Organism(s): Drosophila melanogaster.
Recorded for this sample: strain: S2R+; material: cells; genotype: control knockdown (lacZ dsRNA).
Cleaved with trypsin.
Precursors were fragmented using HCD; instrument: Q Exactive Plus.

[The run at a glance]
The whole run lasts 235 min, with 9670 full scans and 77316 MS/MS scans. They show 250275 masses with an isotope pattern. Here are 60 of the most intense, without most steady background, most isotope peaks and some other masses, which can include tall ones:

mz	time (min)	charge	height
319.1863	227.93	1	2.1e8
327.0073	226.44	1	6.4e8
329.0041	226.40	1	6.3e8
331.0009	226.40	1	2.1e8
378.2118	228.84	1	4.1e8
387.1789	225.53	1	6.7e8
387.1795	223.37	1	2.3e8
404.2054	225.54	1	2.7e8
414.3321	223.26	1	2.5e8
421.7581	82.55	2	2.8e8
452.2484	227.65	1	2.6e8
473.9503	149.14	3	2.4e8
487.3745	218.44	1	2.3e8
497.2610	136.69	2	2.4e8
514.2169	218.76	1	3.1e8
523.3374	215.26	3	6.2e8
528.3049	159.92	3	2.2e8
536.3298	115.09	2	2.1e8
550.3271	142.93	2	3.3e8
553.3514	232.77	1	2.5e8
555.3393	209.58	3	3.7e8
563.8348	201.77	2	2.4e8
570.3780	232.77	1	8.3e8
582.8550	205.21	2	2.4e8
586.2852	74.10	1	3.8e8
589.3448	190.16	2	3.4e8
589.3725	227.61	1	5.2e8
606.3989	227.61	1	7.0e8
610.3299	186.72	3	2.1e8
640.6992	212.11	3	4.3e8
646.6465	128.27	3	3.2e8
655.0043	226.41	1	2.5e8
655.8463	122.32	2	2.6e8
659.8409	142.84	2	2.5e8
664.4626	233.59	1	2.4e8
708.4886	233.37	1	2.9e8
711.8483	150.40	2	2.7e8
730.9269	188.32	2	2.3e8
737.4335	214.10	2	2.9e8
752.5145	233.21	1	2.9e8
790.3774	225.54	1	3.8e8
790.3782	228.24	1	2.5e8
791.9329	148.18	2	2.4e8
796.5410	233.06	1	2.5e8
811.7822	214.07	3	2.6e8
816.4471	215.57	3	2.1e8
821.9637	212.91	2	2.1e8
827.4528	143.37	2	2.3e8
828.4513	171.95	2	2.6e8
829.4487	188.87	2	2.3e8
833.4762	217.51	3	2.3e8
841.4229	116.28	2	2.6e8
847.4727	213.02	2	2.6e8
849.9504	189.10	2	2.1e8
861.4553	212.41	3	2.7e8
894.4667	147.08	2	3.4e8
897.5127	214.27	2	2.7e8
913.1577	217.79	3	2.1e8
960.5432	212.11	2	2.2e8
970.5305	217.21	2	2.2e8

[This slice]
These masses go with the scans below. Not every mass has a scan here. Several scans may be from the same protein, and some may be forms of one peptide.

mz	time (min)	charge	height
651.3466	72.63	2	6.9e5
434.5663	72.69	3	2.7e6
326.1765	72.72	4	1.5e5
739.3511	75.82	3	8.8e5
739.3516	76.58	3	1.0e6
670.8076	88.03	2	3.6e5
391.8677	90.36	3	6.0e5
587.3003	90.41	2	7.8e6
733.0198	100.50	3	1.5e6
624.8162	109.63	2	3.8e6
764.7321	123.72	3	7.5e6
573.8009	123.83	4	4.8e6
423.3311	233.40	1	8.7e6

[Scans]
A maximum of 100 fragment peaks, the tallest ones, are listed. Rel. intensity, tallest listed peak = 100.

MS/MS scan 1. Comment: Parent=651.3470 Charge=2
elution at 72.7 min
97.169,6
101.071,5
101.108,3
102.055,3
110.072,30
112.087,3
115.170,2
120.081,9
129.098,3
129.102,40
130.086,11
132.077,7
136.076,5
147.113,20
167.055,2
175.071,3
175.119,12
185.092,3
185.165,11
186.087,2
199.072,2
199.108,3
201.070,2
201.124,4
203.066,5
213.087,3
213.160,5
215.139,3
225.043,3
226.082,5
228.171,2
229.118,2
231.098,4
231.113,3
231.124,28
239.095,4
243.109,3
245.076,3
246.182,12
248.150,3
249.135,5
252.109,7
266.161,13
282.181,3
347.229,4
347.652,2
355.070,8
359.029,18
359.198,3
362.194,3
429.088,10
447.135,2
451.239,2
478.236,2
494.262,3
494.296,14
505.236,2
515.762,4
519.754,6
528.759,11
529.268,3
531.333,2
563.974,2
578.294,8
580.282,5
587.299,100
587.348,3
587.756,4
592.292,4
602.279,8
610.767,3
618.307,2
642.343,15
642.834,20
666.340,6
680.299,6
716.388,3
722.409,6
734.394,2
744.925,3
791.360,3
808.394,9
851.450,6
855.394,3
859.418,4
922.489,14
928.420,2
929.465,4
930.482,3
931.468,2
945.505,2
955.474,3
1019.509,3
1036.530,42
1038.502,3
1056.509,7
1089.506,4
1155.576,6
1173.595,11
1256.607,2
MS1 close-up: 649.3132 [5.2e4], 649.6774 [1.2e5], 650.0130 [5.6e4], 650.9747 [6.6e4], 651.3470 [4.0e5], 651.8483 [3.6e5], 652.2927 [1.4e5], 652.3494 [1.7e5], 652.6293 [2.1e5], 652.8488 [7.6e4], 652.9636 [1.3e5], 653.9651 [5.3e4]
Peaks accounted for: y1 +K (147.113), y2 +V (246.182), y3 +T (347.229), y4 +F (494.296), y6 +LD (722.409), y7 +E (851.450), y8 +A (922.489), y9 +N (1036.530), y10 +H (1173.595), y10++ (587.299), b2 +KH (266.161), b4 +NA (451.239), b5 +E (580.282), b7 +LD (808.394), b8 +F (955.474), b8++ (478.236), b9 +T (1056.509), b9++ (528.759), b10 +V (1155.576), b10++ (578.294), y1-H2O (129.102), y1-NH3 (130.086), y2-H2O (228.171), y5-NH3 (592.292), y9-NH3 (1019.509), b2-H2O (248.150), b2-NH3 (249.135), b3-H2O (362.194), b9-H2O (1038.502), b9-H2O++ (519.754), a1 (101.108), precursor-H2O++ (642.343), precursor-NH3++ (642.834), int(NA) (186.087), int(TV) (201.124), int(LD) (229.118), int(HN) (252.109), Imm-E (102.055), Imm-H (110.072), Imm-F (120.081)
Best candidate: KHNAELDFTVK
Assignment confidence: confident

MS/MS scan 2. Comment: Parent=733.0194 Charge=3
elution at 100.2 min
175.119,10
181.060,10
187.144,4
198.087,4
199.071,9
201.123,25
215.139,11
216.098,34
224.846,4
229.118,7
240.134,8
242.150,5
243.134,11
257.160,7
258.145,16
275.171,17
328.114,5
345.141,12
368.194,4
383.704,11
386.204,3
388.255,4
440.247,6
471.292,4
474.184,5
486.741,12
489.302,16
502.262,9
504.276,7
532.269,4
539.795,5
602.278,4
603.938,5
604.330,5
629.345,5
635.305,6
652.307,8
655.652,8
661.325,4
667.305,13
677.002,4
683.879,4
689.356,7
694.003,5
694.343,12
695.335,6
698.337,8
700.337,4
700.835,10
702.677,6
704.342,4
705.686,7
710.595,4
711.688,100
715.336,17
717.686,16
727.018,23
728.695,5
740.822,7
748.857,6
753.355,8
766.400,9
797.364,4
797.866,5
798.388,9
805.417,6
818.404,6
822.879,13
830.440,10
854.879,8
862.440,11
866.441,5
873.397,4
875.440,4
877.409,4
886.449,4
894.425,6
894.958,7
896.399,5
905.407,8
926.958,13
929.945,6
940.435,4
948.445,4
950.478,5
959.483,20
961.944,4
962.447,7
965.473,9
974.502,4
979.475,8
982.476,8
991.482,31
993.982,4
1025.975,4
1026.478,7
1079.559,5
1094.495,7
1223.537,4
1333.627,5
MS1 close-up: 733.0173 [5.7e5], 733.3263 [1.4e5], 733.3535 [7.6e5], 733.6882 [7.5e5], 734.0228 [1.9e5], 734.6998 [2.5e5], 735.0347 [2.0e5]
Peaks accounted for: y2 +QK (275.171), y3 +L (388.255), y4 +T (489.302), y5 +D (604.330), y8 +DM[Oxidation]I (979.475), y12++ (748.857), y13++ +V (798.388), y14++ +K (862.440), y15++ +E (926.958), y16++ +E (991.482), y16+++ (661.325), b2 +SQ (216.098), b3 +E (345.141), b4 +E (474.184), b5 +K (602.278), b8++ +VRD (486.741), b11++ +M[Oxidation]VD (667.305), b12++ +M[Oxidation] (740.822), b13++ +I (797.364), b14++ +D (854.879), b15++ +T (905.407), b16++ +L (961.944), b17++ +Q (1025.975), y2-H2O (257.160), y2-NH3 (258.145), y4-H2O (471.292), y8-NH3 (962.447), y14-CH4SO++ (830.440), y15-CH4SO++ (894.958), y16-CH4SO++ (959.483), y16-H2O++ (982.476), b2-H2O (198.087), b2-NH3 (199.071), b3-NH3 (328.114), b15-H2O++ (896.399), precursor-CH4SO+++ (711.688), precursor-H2O+++ (727.018), b13++ iso1 (797.866), b17++ iso1 (1026.478)
Best candidate: SQEEKVRDM[Oxidation]VDM[Oxidation]IDTLQK
Assignment confidence: confident

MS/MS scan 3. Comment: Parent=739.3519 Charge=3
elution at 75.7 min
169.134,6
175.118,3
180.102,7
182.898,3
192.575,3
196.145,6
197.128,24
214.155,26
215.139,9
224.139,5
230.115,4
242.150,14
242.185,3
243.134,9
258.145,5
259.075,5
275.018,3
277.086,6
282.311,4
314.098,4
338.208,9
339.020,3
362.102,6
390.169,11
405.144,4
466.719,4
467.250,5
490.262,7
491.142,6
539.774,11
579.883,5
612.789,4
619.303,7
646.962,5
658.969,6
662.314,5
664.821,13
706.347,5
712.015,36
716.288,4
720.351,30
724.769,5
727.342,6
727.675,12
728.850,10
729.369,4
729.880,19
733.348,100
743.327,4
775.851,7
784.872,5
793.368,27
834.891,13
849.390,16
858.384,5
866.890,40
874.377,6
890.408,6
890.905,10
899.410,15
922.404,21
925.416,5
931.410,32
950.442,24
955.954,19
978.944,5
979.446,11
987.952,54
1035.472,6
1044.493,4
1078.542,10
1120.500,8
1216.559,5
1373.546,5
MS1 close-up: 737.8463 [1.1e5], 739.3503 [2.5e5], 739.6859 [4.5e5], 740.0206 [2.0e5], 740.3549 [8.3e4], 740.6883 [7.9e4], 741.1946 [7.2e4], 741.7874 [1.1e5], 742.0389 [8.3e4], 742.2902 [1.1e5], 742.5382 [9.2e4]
Peaks accounted for: y4 (490.262), y5 +E (619.303), y6 +T (720.351), y7 +E (849.390), y8 +T (950.442), y9 +K (1078.542), y9++ (539.774), y11++ +SY (664.821), y12++ +Q (728.850), y13++ +E (793.368), y14++ +M[Oxidation] (866.890), y15++ +E (931.410), y16++ +L (987.952), y16+++ (658.969), y17++ +L (1044.493), b2 +QL (242.150), b17++ (1035.472), y2-NH3 (258.145), y3-NH3++ (180.102), y8-H2O++ (466.719), y10-NH3++ (612.789), y14-CH4SO++ (834.891), y15-CH4SO++ (899.410), y15-H2O++ (922.404), y16-CH4SO++ (955.954), y16-H2O++ (978.944), y16-NH3++ (979.446), b2-H2O (224.139), b3-NH3 (338.208), b4-NH3 (467.250), b6-NH3 (743.327), b9-H2O (1120.500), a2 (214.155), precursor-H2O+++ (733.348), int(LE-CO) (215.139), int(TQ) (230.115), int(LE) (243.134), int(EM[Oxidation]-H2O) (259.075), int(EM[Oxidation]) (277.086), int(LEM[Oxidation]) (390.169), int(M[Oxidation]EQ) (405.144)
Best candidate: QLLEM[Oxidation]EQSYKTETENTQK
Assignment confidence: confident

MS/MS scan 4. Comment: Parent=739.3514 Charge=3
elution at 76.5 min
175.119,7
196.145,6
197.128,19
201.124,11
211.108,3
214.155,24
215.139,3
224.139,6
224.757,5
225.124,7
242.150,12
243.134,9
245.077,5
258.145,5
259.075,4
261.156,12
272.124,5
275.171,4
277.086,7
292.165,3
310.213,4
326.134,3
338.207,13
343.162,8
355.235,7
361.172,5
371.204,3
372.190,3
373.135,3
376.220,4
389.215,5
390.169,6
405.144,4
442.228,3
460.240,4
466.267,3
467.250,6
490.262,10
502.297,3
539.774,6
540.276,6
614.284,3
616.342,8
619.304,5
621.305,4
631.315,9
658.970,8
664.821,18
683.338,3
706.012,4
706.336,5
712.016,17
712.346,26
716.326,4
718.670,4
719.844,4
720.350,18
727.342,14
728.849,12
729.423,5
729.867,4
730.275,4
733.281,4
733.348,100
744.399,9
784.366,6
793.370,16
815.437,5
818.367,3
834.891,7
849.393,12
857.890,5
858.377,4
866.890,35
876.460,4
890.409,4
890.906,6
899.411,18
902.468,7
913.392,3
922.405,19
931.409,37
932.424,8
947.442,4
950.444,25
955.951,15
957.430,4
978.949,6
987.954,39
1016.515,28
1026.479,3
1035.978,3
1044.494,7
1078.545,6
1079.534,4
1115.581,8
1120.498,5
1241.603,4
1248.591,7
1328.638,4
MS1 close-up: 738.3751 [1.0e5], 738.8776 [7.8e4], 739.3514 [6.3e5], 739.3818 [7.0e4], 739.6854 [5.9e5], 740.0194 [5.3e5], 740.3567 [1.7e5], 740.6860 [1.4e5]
Same precursor as scan 3. Shared peaks include that scan's y11++, y12++, y13++, y14++, y15++, y16++, y16+++ and y17++.
Peaks accounted for: y2 +QK (275.171), y3 +T (376.220), y4 +N (490.262), y5 +E (619.304), y6 +T (720.350), y7 +E (849.393), y8 +T (950.444), y9 +K (1078.545), y9++ (539.774), y10 +Y (1241.603), y10++ (621.305), y11 +S (1328.638), y11++ (664.821), y12++ +Q (728.849), y13++ +E (793.370), y14++ +M[Oxidation] (866.890), y15++ +E (931.409), y16++ +L (987.954), y16+++ (658.970), y17++ +L (1044.494), b2 +QL (242.150), b3 +L (355.235), b5 +EM[Oxidation] (631.315), y2-NH3 (258.145), y12-H2O++ (719.844), y13-H2O++ (784.366), y14-CH4SO++ (834.891), y14-H2O++ (857.890), y14-NH3++ (858.377), y15-CH4SO++ (899.411), y15-H2O++ (922.405), y16-CH4SO++ (955.951), y16-H2O++ (978.949), y17-NH3++ (1035.978), b2-H2O (224.139), b2-NH3 (225.124), b3-NH3 (338.207), b4-H2O (466.267), b4-NH3 (467.250), b5-NH3 (614.284), b8-H2O (957.430), b9-H2O (1120.498), b10-H2O (1248.591), a2 (214.155), precursor-H2O+++ (733.348), int(LE-CO) (215.139), int(LE) (243.134), int(EM[Oxidation]-H2O) (259.075), int(EM[Oxidation]) (277.086), int(YK) (292.165), int(LEM[Oxidation]) (390.169), int(M[Oxidation]EQ) (405.144), y9++ iso1 (540.276)
Best candidate: QLLEM[Oxidation]EQSYKTETENTQK
Assignment confidence: confident
Further peaks fit a co-eluting peptide: TSTAVNSAINENVR/2 at m/z 738.38, with y1 (175.119), b4 (361.172), b5 (460.240), y6 (744.399), y7 (815.437), y8 (902.468), y9 (1016.515), y10 (1115.581)

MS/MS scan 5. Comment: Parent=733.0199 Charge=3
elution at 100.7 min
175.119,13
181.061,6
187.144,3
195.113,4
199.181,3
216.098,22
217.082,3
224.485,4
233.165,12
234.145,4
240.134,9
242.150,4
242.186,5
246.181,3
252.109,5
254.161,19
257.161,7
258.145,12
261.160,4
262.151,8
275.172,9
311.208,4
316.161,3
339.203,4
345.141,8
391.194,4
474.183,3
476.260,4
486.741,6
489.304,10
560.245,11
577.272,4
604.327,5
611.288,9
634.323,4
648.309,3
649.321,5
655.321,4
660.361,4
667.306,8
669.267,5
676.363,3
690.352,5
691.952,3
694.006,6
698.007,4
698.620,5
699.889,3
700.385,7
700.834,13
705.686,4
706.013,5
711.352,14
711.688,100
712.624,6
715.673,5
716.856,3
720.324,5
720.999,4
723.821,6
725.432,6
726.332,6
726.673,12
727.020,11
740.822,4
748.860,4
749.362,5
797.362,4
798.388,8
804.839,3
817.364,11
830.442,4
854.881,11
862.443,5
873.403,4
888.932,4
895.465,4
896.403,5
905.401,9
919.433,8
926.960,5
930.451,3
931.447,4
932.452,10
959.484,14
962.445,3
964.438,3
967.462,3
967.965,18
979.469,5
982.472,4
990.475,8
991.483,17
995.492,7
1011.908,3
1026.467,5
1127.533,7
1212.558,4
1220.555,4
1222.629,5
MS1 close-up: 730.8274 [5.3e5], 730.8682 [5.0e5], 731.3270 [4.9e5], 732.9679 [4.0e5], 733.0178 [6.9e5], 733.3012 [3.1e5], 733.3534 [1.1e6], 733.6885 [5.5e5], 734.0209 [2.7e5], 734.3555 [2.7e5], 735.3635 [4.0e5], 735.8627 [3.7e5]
The same precursor as scan 2 and at about the same time. The peaks in common include scan 2's y4, y5, y8, y12++, y13++, y14++, y15++ and y16++.
Peaks accounted for: y2 +QK (275.172), y4 +TL (489.304), y5 +D (604.327), y8 +DM[Oxidation]I (979.469), y12++ (748.860), y13++ +V (798.388), y14++ +K (862.443), y15++ +E (926.960), y16++ +E (991.483), b2 +SQ (216.098), b3 +E (345.141), b4 +E (474.183), b8++ (486.741), b11++ +M[Oxidation]VD (667.306), b12++ +M[Oxidation] (740.822), b13++ +I (797.362), b14++ +D (854.881), b15++ +T (905.401), y2-H2O (257.161), y2-NH3 (258.145), y6-NH3 (700.385), y8-NH3 (962.445), y12-CH4SO++ (716.856), y14-CH4SO++ (830.442), y16-CH4SO++ (959.484), y16-H2O++ (982.472), b15-H2O++ (896.403), precursor-CH4SO+++ (711.688), precursor-H2O+++ (727.020), y12++ iso1 (749.362)
Best candidate: SQEEKVRDM[Oxidation]VDM[Oxidation]IDTLQK
Assignment confidence: confident

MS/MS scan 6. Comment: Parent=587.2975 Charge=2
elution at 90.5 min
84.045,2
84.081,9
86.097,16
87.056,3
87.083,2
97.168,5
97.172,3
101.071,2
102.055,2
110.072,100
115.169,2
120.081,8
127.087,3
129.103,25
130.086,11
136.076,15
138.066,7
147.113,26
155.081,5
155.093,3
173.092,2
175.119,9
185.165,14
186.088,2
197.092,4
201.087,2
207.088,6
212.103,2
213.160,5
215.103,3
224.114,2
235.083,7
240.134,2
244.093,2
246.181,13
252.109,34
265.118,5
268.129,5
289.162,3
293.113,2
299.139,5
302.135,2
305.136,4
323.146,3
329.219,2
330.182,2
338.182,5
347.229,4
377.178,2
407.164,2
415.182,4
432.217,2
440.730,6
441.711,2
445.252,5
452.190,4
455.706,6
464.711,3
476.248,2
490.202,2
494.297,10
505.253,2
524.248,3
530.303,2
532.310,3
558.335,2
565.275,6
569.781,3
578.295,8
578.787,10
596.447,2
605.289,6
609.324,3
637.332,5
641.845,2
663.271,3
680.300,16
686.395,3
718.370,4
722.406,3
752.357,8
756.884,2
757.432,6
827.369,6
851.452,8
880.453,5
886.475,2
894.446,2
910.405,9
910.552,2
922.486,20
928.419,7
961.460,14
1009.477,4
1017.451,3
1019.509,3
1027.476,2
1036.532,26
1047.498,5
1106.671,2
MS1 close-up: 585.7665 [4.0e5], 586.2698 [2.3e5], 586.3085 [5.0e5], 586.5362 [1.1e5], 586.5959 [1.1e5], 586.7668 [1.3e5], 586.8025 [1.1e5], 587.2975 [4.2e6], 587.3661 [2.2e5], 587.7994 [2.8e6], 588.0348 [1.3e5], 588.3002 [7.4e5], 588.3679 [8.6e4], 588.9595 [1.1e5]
Relative to scan 1, the neutral mass is about 128.10 Da lighter. The peaks in common include that scan's y1, y2, y3, y4, y6, y7, y8 and y9. Moved by the same mass: scan 1's b4 to 323.146 (b3 here), b5 to 452.190 (b4 here), b7 to 680.300 (b6 here), b8 to 827.369 (b7 here), b9 to 928.419 (b8 here).
Peaks accounted for: y1 +K (147.113), y2 +V (246.181), y3 +T (347.229), y4 +F (494.297), y5 +D (609.324), y6 +L (722.406), y7 +E (851.452), y8 +A (922.486), y9 +N (1036.532), b2 +HN (252.109), b3 +A (323.146), b4 +E (452.190), b5 +L (565.275), b6 +D (680.300), b7 +F (827.369), b8 +T (928.419), b8++ (464.711), b9 +V (1027.476), y1-H2O (129.103), y1-NH3 (130.086), y3-H2O (329.219), y9-NH3 (1019.509), b2-NH3 (235.083), b3-H2O (305.136), b6-NH3 (663.271), b8-H2O (910.405), b8-H2O++ (455.706), b9-H2O (1009.477), a2 (224.114), precursor-H2O++ (578.295), precursor-NH3++ (578.787), int(AE-CO) (173.092), int(NA) (186.088), int(AE) (201.087), Imm-E-H2O (84.045), Imm-K-NH3 (84.081), Imm-L/I (86.097), Imm-N (87.056), Imm-E (102.055), Imm-H (110.072), Imm-F (120.081)
Best candidate: HNAELDFTVK
Assignment confidence: confident

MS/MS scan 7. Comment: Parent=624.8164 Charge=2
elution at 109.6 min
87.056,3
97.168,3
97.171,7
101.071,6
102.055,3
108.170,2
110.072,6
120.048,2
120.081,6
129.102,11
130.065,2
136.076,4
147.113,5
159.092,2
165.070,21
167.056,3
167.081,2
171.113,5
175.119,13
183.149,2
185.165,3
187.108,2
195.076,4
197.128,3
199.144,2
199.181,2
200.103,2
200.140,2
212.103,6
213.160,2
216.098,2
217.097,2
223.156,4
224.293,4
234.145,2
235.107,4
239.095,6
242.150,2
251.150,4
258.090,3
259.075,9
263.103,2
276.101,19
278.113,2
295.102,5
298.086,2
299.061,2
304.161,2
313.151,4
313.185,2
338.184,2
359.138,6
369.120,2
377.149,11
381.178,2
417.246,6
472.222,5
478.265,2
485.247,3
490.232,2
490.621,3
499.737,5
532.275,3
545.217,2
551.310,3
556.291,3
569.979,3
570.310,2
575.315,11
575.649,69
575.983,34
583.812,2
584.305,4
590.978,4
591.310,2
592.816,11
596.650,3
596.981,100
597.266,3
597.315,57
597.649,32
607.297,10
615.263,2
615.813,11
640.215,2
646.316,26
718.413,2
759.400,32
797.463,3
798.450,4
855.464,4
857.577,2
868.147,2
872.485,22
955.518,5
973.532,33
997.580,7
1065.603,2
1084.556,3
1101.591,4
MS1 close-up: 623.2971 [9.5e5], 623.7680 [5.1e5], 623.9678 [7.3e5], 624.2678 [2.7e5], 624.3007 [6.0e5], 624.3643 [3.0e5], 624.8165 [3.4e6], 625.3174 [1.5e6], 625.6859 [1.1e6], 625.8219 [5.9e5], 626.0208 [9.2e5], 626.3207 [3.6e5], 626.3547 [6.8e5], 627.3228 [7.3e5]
Peaks accounted for: y1 +R (175.119), y2 +E (304.161), y3 +I (417.246), y4 +D (532.275), y5 +N (646.316), y6 +I (759.400), y7 +L (872.485), y8 +T (973.532), y9 +Q (1101.591), b2 +M[Oxidation]Q (276.101), b3 +T (377.149), b4 +L (490.232), y7-NH3 (855.464), y8-H2O (955.518), y8-H2O++ (478.265), y9-NH3 (1084.556), b2-CH4SO (212.103), b2-H2O (258.090), b2-NH3 (259.075), b3-CH4SO (313.151), b3-H2O (359.138), b4-H2O (472.222), a1 (120.048), precursor-CH4SO++ (592.816), precursor-H2O++ (615.813), Imm-N (87.056), Imm-Q (101.071), Imm-E (102.055)
Best candidate: M[Oxidation]QTLINDIER
Assignment confidence: confident
Further peaks fit a co-eluting peptide: LGAAQLQQPIGPPSVDRK/3 at m/z 625.69, with y1 (147.113), b2 (171.113), b3 (242.150), b4 (313.185), y7 (798.450), y10 (1065.603)

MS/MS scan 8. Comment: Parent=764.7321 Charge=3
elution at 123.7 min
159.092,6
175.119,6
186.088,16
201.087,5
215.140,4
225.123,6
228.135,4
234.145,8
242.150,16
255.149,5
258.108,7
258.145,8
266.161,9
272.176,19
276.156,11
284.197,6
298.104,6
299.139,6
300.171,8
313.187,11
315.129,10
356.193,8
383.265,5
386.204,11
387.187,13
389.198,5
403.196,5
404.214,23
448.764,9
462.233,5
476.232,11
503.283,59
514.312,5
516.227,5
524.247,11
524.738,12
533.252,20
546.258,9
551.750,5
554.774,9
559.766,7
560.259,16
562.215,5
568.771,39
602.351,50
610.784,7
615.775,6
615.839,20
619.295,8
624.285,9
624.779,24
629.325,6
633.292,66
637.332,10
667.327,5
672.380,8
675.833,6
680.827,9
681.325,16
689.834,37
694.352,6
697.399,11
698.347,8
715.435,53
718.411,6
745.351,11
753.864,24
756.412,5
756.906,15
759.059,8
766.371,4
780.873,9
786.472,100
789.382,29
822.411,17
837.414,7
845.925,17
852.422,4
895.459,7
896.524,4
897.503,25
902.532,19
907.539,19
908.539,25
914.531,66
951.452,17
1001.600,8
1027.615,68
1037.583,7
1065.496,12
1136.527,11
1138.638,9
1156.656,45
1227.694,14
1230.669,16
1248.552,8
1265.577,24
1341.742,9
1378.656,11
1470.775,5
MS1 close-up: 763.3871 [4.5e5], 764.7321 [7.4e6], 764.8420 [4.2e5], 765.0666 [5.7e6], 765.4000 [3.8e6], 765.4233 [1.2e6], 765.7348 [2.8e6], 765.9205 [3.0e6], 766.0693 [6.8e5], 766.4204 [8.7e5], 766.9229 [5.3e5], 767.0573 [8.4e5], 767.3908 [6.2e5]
Peaks accounted for: y2 +EK (276.156), y3 +Q (404.214), y4 +V (503.283), y5 +V (602.351), y6 +L (715.435), y7 +A (786.472), y8 +Q (914.531), y9 +L (1027.615), y9++ (514.312), y10 +E (1156.656), y11 +A (1227.694), y12 +N (1341.742), y13 +E (1470.775), b2 +HK (266.161), b4 +EE (524.247), b5 +L (637.332), b6 +G (694.352), b7 +Q (822.411), b8 +E (951.452), b8++ (476.232), b9 +N (1065.496), b9++ (533.252), b10 +A (1136.527), b10++ (568.771), b11 +E (1265.577), b11++ (633.292), b12 +L (1378.656), b12++ (689.834), b13++ +Q (753.864), b14++ +A (789.382), b15++ +L (845.925), b16++ +V (895.459), y2-H2O (258.145), y3-H2O (386.204), y3-NH3 (387.187), y8-H2O (896.524), y8-NH3 (897.503), y8-H2O++ (448.764), y10-H2O (1138.638), b7-NH3++ (403.196), b9-NH3++ (524.738), b10-H2O++ (559.766), b10-NH3++ (560.259), b11-NH3 (1248.552), b11-H2O++ (624.285), b11-NH3++ (624.779), b12-H2O++ (680.827), b12-NH3++ (681.325), b13-NH3++ (745.351), b14-NH3++ (780.873), b15-NH3++ (837.414), precursor-NH3+++ (759.059), int(GQ) (186.088), int(AE) (201.087), int(VQ) (228.135), int(LQ) (242.150), int(QE) (258.108), int(ALV) (284.197), int(LQA) (313.187), int(GQE) (315.129), int(ALVV) (383.265)
Best candidate: HKEELGQENAELQALVVQEK
Assignment confidence: confident

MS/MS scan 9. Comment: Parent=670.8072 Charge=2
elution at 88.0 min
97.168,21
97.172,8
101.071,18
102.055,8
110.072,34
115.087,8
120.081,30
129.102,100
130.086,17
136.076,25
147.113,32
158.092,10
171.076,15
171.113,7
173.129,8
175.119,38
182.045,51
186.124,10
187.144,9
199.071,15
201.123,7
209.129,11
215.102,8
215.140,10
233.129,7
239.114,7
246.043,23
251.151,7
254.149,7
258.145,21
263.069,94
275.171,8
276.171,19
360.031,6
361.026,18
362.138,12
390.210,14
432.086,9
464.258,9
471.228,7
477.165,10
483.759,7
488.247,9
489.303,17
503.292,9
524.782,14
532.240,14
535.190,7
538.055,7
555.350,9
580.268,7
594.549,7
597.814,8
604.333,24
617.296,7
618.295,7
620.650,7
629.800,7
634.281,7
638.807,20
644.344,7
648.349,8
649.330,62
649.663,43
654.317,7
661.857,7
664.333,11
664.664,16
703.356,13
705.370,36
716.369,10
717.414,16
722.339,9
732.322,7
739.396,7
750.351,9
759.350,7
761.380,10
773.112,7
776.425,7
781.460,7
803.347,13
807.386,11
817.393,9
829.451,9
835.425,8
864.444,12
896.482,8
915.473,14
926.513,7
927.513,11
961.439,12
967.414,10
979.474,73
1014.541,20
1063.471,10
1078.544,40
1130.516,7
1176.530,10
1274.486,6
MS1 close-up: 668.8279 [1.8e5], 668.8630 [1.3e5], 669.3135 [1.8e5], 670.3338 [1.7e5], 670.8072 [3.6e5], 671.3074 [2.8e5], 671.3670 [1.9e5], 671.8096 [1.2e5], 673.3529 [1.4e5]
Relative to scan 2, the neutral mass is about 856.44 Da lighter. Shared peaks include scan 2's y2, y4, y5 and y8.
Peaks accounted for: y1 +K (147.113), y2 +Q (275.171), y4 +TL (489.303), y5 +D (604.333), y6 +I (717.414), y7 +M[Oxidation] (864.444), y8 +D (979.474), y9 +V (1078.544), b2 +DM[Oxidation] (263.069), b3 +V (362.138), b4 +D (477.165), y1-H2O (129.102), y1-NH3 (130.086), y2-NH3 (258.145), y8-CH4SO (915.473), y9-CH4SO (1014.541), b2-CH4SO (199.071), precursor-CH4SO++ (638.807), Imm-Q (101.071)
Best candidate: DM[Oxidation]VDM[Oxidation]IDTLQK
Assignment confidence: confident
Further peaks fit a co-eluting peptide: RQGEAQFSQAM[Oxidation]EEISQR/3 at m/z 670.98, with y1 (175.119), y3 (390.210), b4 (471.228), y4 (503.292), y6 (761.380), b7 (817.393)

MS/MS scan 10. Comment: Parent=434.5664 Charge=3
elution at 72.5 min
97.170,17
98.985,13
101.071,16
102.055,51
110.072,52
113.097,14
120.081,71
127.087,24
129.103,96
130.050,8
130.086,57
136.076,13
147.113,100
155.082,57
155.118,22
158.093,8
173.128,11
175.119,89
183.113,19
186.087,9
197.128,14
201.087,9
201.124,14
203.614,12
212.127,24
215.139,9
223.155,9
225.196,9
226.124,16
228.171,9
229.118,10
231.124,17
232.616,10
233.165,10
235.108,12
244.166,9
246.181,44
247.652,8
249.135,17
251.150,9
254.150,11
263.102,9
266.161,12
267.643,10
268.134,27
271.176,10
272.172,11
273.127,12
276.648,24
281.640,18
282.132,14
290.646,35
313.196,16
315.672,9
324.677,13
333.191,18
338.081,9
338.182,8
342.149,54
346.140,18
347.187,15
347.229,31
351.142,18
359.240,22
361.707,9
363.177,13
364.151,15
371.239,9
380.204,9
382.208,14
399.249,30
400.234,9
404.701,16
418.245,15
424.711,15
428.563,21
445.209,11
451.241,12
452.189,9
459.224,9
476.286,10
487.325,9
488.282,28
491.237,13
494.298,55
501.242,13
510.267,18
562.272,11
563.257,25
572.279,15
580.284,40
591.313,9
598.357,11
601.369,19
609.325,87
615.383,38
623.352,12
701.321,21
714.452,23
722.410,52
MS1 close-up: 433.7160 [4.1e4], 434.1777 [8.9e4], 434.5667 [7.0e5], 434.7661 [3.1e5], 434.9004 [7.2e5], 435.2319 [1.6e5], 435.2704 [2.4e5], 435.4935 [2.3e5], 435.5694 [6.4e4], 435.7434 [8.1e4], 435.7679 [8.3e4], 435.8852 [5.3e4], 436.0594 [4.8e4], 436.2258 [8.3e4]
Same neutral mass as scan 1, in a different charge state and at about the same time. Shared peaks include scan 1's b2, b4, b5, y1, y2, y3, y4 and y6.
Peaks accounted for: y1 +K (147.113), y2 +V (246.181), y3 +T (347.229), y4 +F (494.298), y4++ (247.652), y5 +D (609.325), y6 +L (722.410), y6++ (361.707), b2 +KH (266.161), b3 +N (380.204), b4 +A (451.241), b4++ (226.124), b5 +E (580.284), b5++ (290.646), b6++ +L (347.187), b7++ +D (404.701), y1-H2O (129.103), y1-NH3 (130.086), y2-H2O (228.171), y4-H2O (476.286), y5-H2O (591.313), b2-NH3 (249.135), b3-NH3 (363.177), b5-H2O (562.272), b5-NH3 (563.257), b5-H2O++ (281.640), b5-NH3++ (282.132), b6-H2O++ (338.182), precursor-H2O+++ (428.563), int(NA-CO) (158.093), int(TV-CO) (173.128), int(TV-H2O) (183.113), int(NA) (186.087), int(AE) (201.087), int(TV) (201.124), int(LD) (229.118), int(DF-CO) (235.108), int(DF) (263.102), int(DFT-H2O) (346.140), int(DFT) (364.151), int(HNAE) (452.189), Imm-E (102.055), Imm-H (110.072), Imm-F (120.081)
Best candidate: KHNAELDFTVK
Assignment confidence: confident

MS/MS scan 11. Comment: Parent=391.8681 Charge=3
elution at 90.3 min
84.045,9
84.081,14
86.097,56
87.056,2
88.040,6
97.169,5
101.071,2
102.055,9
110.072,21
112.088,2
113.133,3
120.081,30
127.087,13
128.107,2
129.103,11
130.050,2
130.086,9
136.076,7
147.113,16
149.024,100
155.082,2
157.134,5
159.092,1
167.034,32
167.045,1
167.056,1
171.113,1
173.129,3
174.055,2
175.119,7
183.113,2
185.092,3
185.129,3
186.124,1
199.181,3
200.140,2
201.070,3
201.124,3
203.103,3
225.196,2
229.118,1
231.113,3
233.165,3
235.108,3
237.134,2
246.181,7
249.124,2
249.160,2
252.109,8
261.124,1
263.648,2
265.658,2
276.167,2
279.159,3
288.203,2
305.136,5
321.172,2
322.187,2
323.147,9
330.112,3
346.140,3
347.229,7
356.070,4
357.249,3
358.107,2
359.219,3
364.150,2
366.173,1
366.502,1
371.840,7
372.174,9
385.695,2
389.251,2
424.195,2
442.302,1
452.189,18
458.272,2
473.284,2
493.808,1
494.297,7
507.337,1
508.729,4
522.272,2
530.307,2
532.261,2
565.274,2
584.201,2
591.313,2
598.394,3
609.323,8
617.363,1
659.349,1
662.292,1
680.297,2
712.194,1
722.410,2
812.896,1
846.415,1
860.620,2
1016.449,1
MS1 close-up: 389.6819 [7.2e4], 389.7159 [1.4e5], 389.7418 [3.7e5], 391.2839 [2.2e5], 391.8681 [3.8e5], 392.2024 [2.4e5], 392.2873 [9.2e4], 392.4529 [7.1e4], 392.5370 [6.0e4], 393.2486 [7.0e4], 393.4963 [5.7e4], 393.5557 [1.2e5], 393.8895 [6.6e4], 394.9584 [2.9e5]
The same neutral mass as scan 6, at another charge and at about the same time. Recurring here: scan 6's b5, b6, y1, y2, y3, y4, y5 and y6.
Peaks accounted for: y1 +K (147.113), y2 +V (246.181), y3 +T (347.229), y4 +F (494.297), y5 +D (609.323), y6 +L (722.410), b2 +HN (252.109), b3 +A (323.147), b4 +E (452.189), b5 +L (565.274), b6 +D (680.297), y1-H2O (129.103), y1-NH3 (130.086), y5-H2O (591.313), b3-H2O (305.136), b6-H2O (662.292), a4 (424.195), int(DFT-H2O) (346.140), int(DFT) (364.150), Imm-E-H2O (84.045), Imm-K-NH3 (84.081), Imm-L/I (86.097), Imm-N (87.056), Imm-D (88.040), Imm-E (102.055), Imm-H (110.072), Imm-F (120.081)
Best candidate: HNAELDFTVK
Assignment confidence: confident

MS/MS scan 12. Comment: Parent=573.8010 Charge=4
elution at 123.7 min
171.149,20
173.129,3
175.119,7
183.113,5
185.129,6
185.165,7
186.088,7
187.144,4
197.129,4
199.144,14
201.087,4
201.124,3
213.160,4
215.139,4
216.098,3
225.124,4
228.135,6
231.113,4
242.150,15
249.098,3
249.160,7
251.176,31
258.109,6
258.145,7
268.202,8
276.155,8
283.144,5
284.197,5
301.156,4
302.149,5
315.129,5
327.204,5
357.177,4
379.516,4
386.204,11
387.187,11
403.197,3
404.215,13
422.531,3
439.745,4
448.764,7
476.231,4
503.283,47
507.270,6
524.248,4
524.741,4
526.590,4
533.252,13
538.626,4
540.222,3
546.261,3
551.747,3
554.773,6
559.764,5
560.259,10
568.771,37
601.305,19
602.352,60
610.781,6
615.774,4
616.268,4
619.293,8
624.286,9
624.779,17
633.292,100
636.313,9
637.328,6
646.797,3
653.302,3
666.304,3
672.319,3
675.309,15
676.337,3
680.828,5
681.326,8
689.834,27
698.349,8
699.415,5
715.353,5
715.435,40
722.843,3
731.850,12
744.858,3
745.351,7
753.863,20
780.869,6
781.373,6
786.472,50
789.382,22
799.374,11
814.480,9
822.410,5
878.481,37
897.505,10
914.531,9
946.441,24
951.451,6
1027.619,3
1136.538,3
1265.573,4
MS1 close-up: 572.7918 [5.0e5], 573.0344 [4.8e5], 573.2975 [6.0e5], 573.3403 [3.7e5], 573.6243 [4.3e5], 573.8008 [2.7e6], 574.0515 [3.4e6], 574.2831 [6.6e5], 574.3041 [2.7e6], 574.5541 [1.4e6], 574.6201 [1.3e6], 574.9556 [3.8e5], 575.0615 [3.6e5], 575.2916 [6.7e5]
Same neutral mass as scan 8, in a different charge state and at about the same time. Recurring here: scan 8's y2, y3, y4, y5, y6, y7, y8 and y9.
Peaks accounted for: y2 +EK (276.155), y3 +Q (404.215), y4 +V (503.283), y5 +V (602.352), y6 +L (715.435), y7 +A (786.472), y8 +Q (914.531), y9 +L (1027.619), b4 (524.248), b5 +L (637.328), b7 +GQ (822.410), b8 +E (951.451), b8++ (476.231), b9++ +N (533.252), b10 +A (1136.538), b10++ (568.771), b10+++ (379.516), b11 +E (1265.573), b11++ (633.292), b11+++ (422.531), b12++ +L (689.834), b13++ +Q (753.863), b14++ +A (789.382), b14+++ (526.590), y2-H2O (258.145), y3-H2O (386.204), y3-NH3 (387.187), y8-NH3 (897.505), y8-H2O++ (448.764), b6-H2O (676.337), b7-NH3++ (403.197), b9-NH3++ (524.741), b10-H2O++ (559.764), b10-NH3++ (560.259), b11-H2O++ (624.286), b11-NH3++ (624.779), b12-H2O++ (680.828), b12-NH3++ (681.326), b13-H2O++ (744.858), b13-NH3++ (745.351), b14-NH3++ (780.869), int(AL) (185.129), int(LV-CO) (185.165), int(GQ) (186.088), int(AE) (201.087), int(LV) (213.160), int(VQ) (228.135), int(LQ) (242.150), int(QE) (258.109), int(ALV) (284.197), int(GQE) (315.129), int(VVQ) (327.204), int(VQE) (357.177), b14-NH3++ iso1 (781.373)
Best candidate: HKEELGQENAELQALVVQEK
Assignment confidence: confident
Further peaks fit a co-eluting peptide: VVFYEGFQR/2 at m/z 572.79, with y1 (175.119), b2 (199.144), y4 (507.270), y5 (636.313), y6 (799.374), y7 (946.441)

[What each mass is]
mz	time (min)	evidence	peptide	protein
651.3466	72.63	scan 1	KHNAELDFTVK	Rok
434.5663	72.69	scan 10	KHNAELDFTVK	Rok
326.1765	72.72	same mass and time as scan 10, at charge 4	KHNAELDFTVK	Rok
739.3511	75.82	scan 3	QLLEM[Oxidation]EQSYKTETENTQK	Rok
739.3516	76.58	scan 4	QLLEM[Oxidation]EQSYKTETENTQK	Rok
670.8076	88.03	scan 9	DM[Oxidation]VDM[Oxidation]IDTLQK	Rok
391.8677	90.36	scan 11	HNAELDFTVK	Rok
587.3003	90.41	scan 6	HNAELDFTVK	Rok
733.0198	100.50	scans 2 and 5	SQEEKVRDM[Oxidation]VDM[Oxidation]IDTLQK	Rok
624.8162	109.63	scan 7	M[Oxidation]QTLINDIER	Rok
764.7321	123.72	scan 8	HKEELGQENAELQALVVQEK	Rok
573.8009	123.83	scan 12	HKEELGQENAELQALVVQEK	Rok
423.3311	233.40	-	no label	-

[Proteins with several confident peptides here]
- Scans 1, 2, 3, 4, 5, 6, 7, 8, 9, 10, 11 and 12: 7 peptides of Rho-associated protein kinase (Rok, Q9U779). These scans cover residues 564-581, 584-632 and 649-658 of its 1390 residues.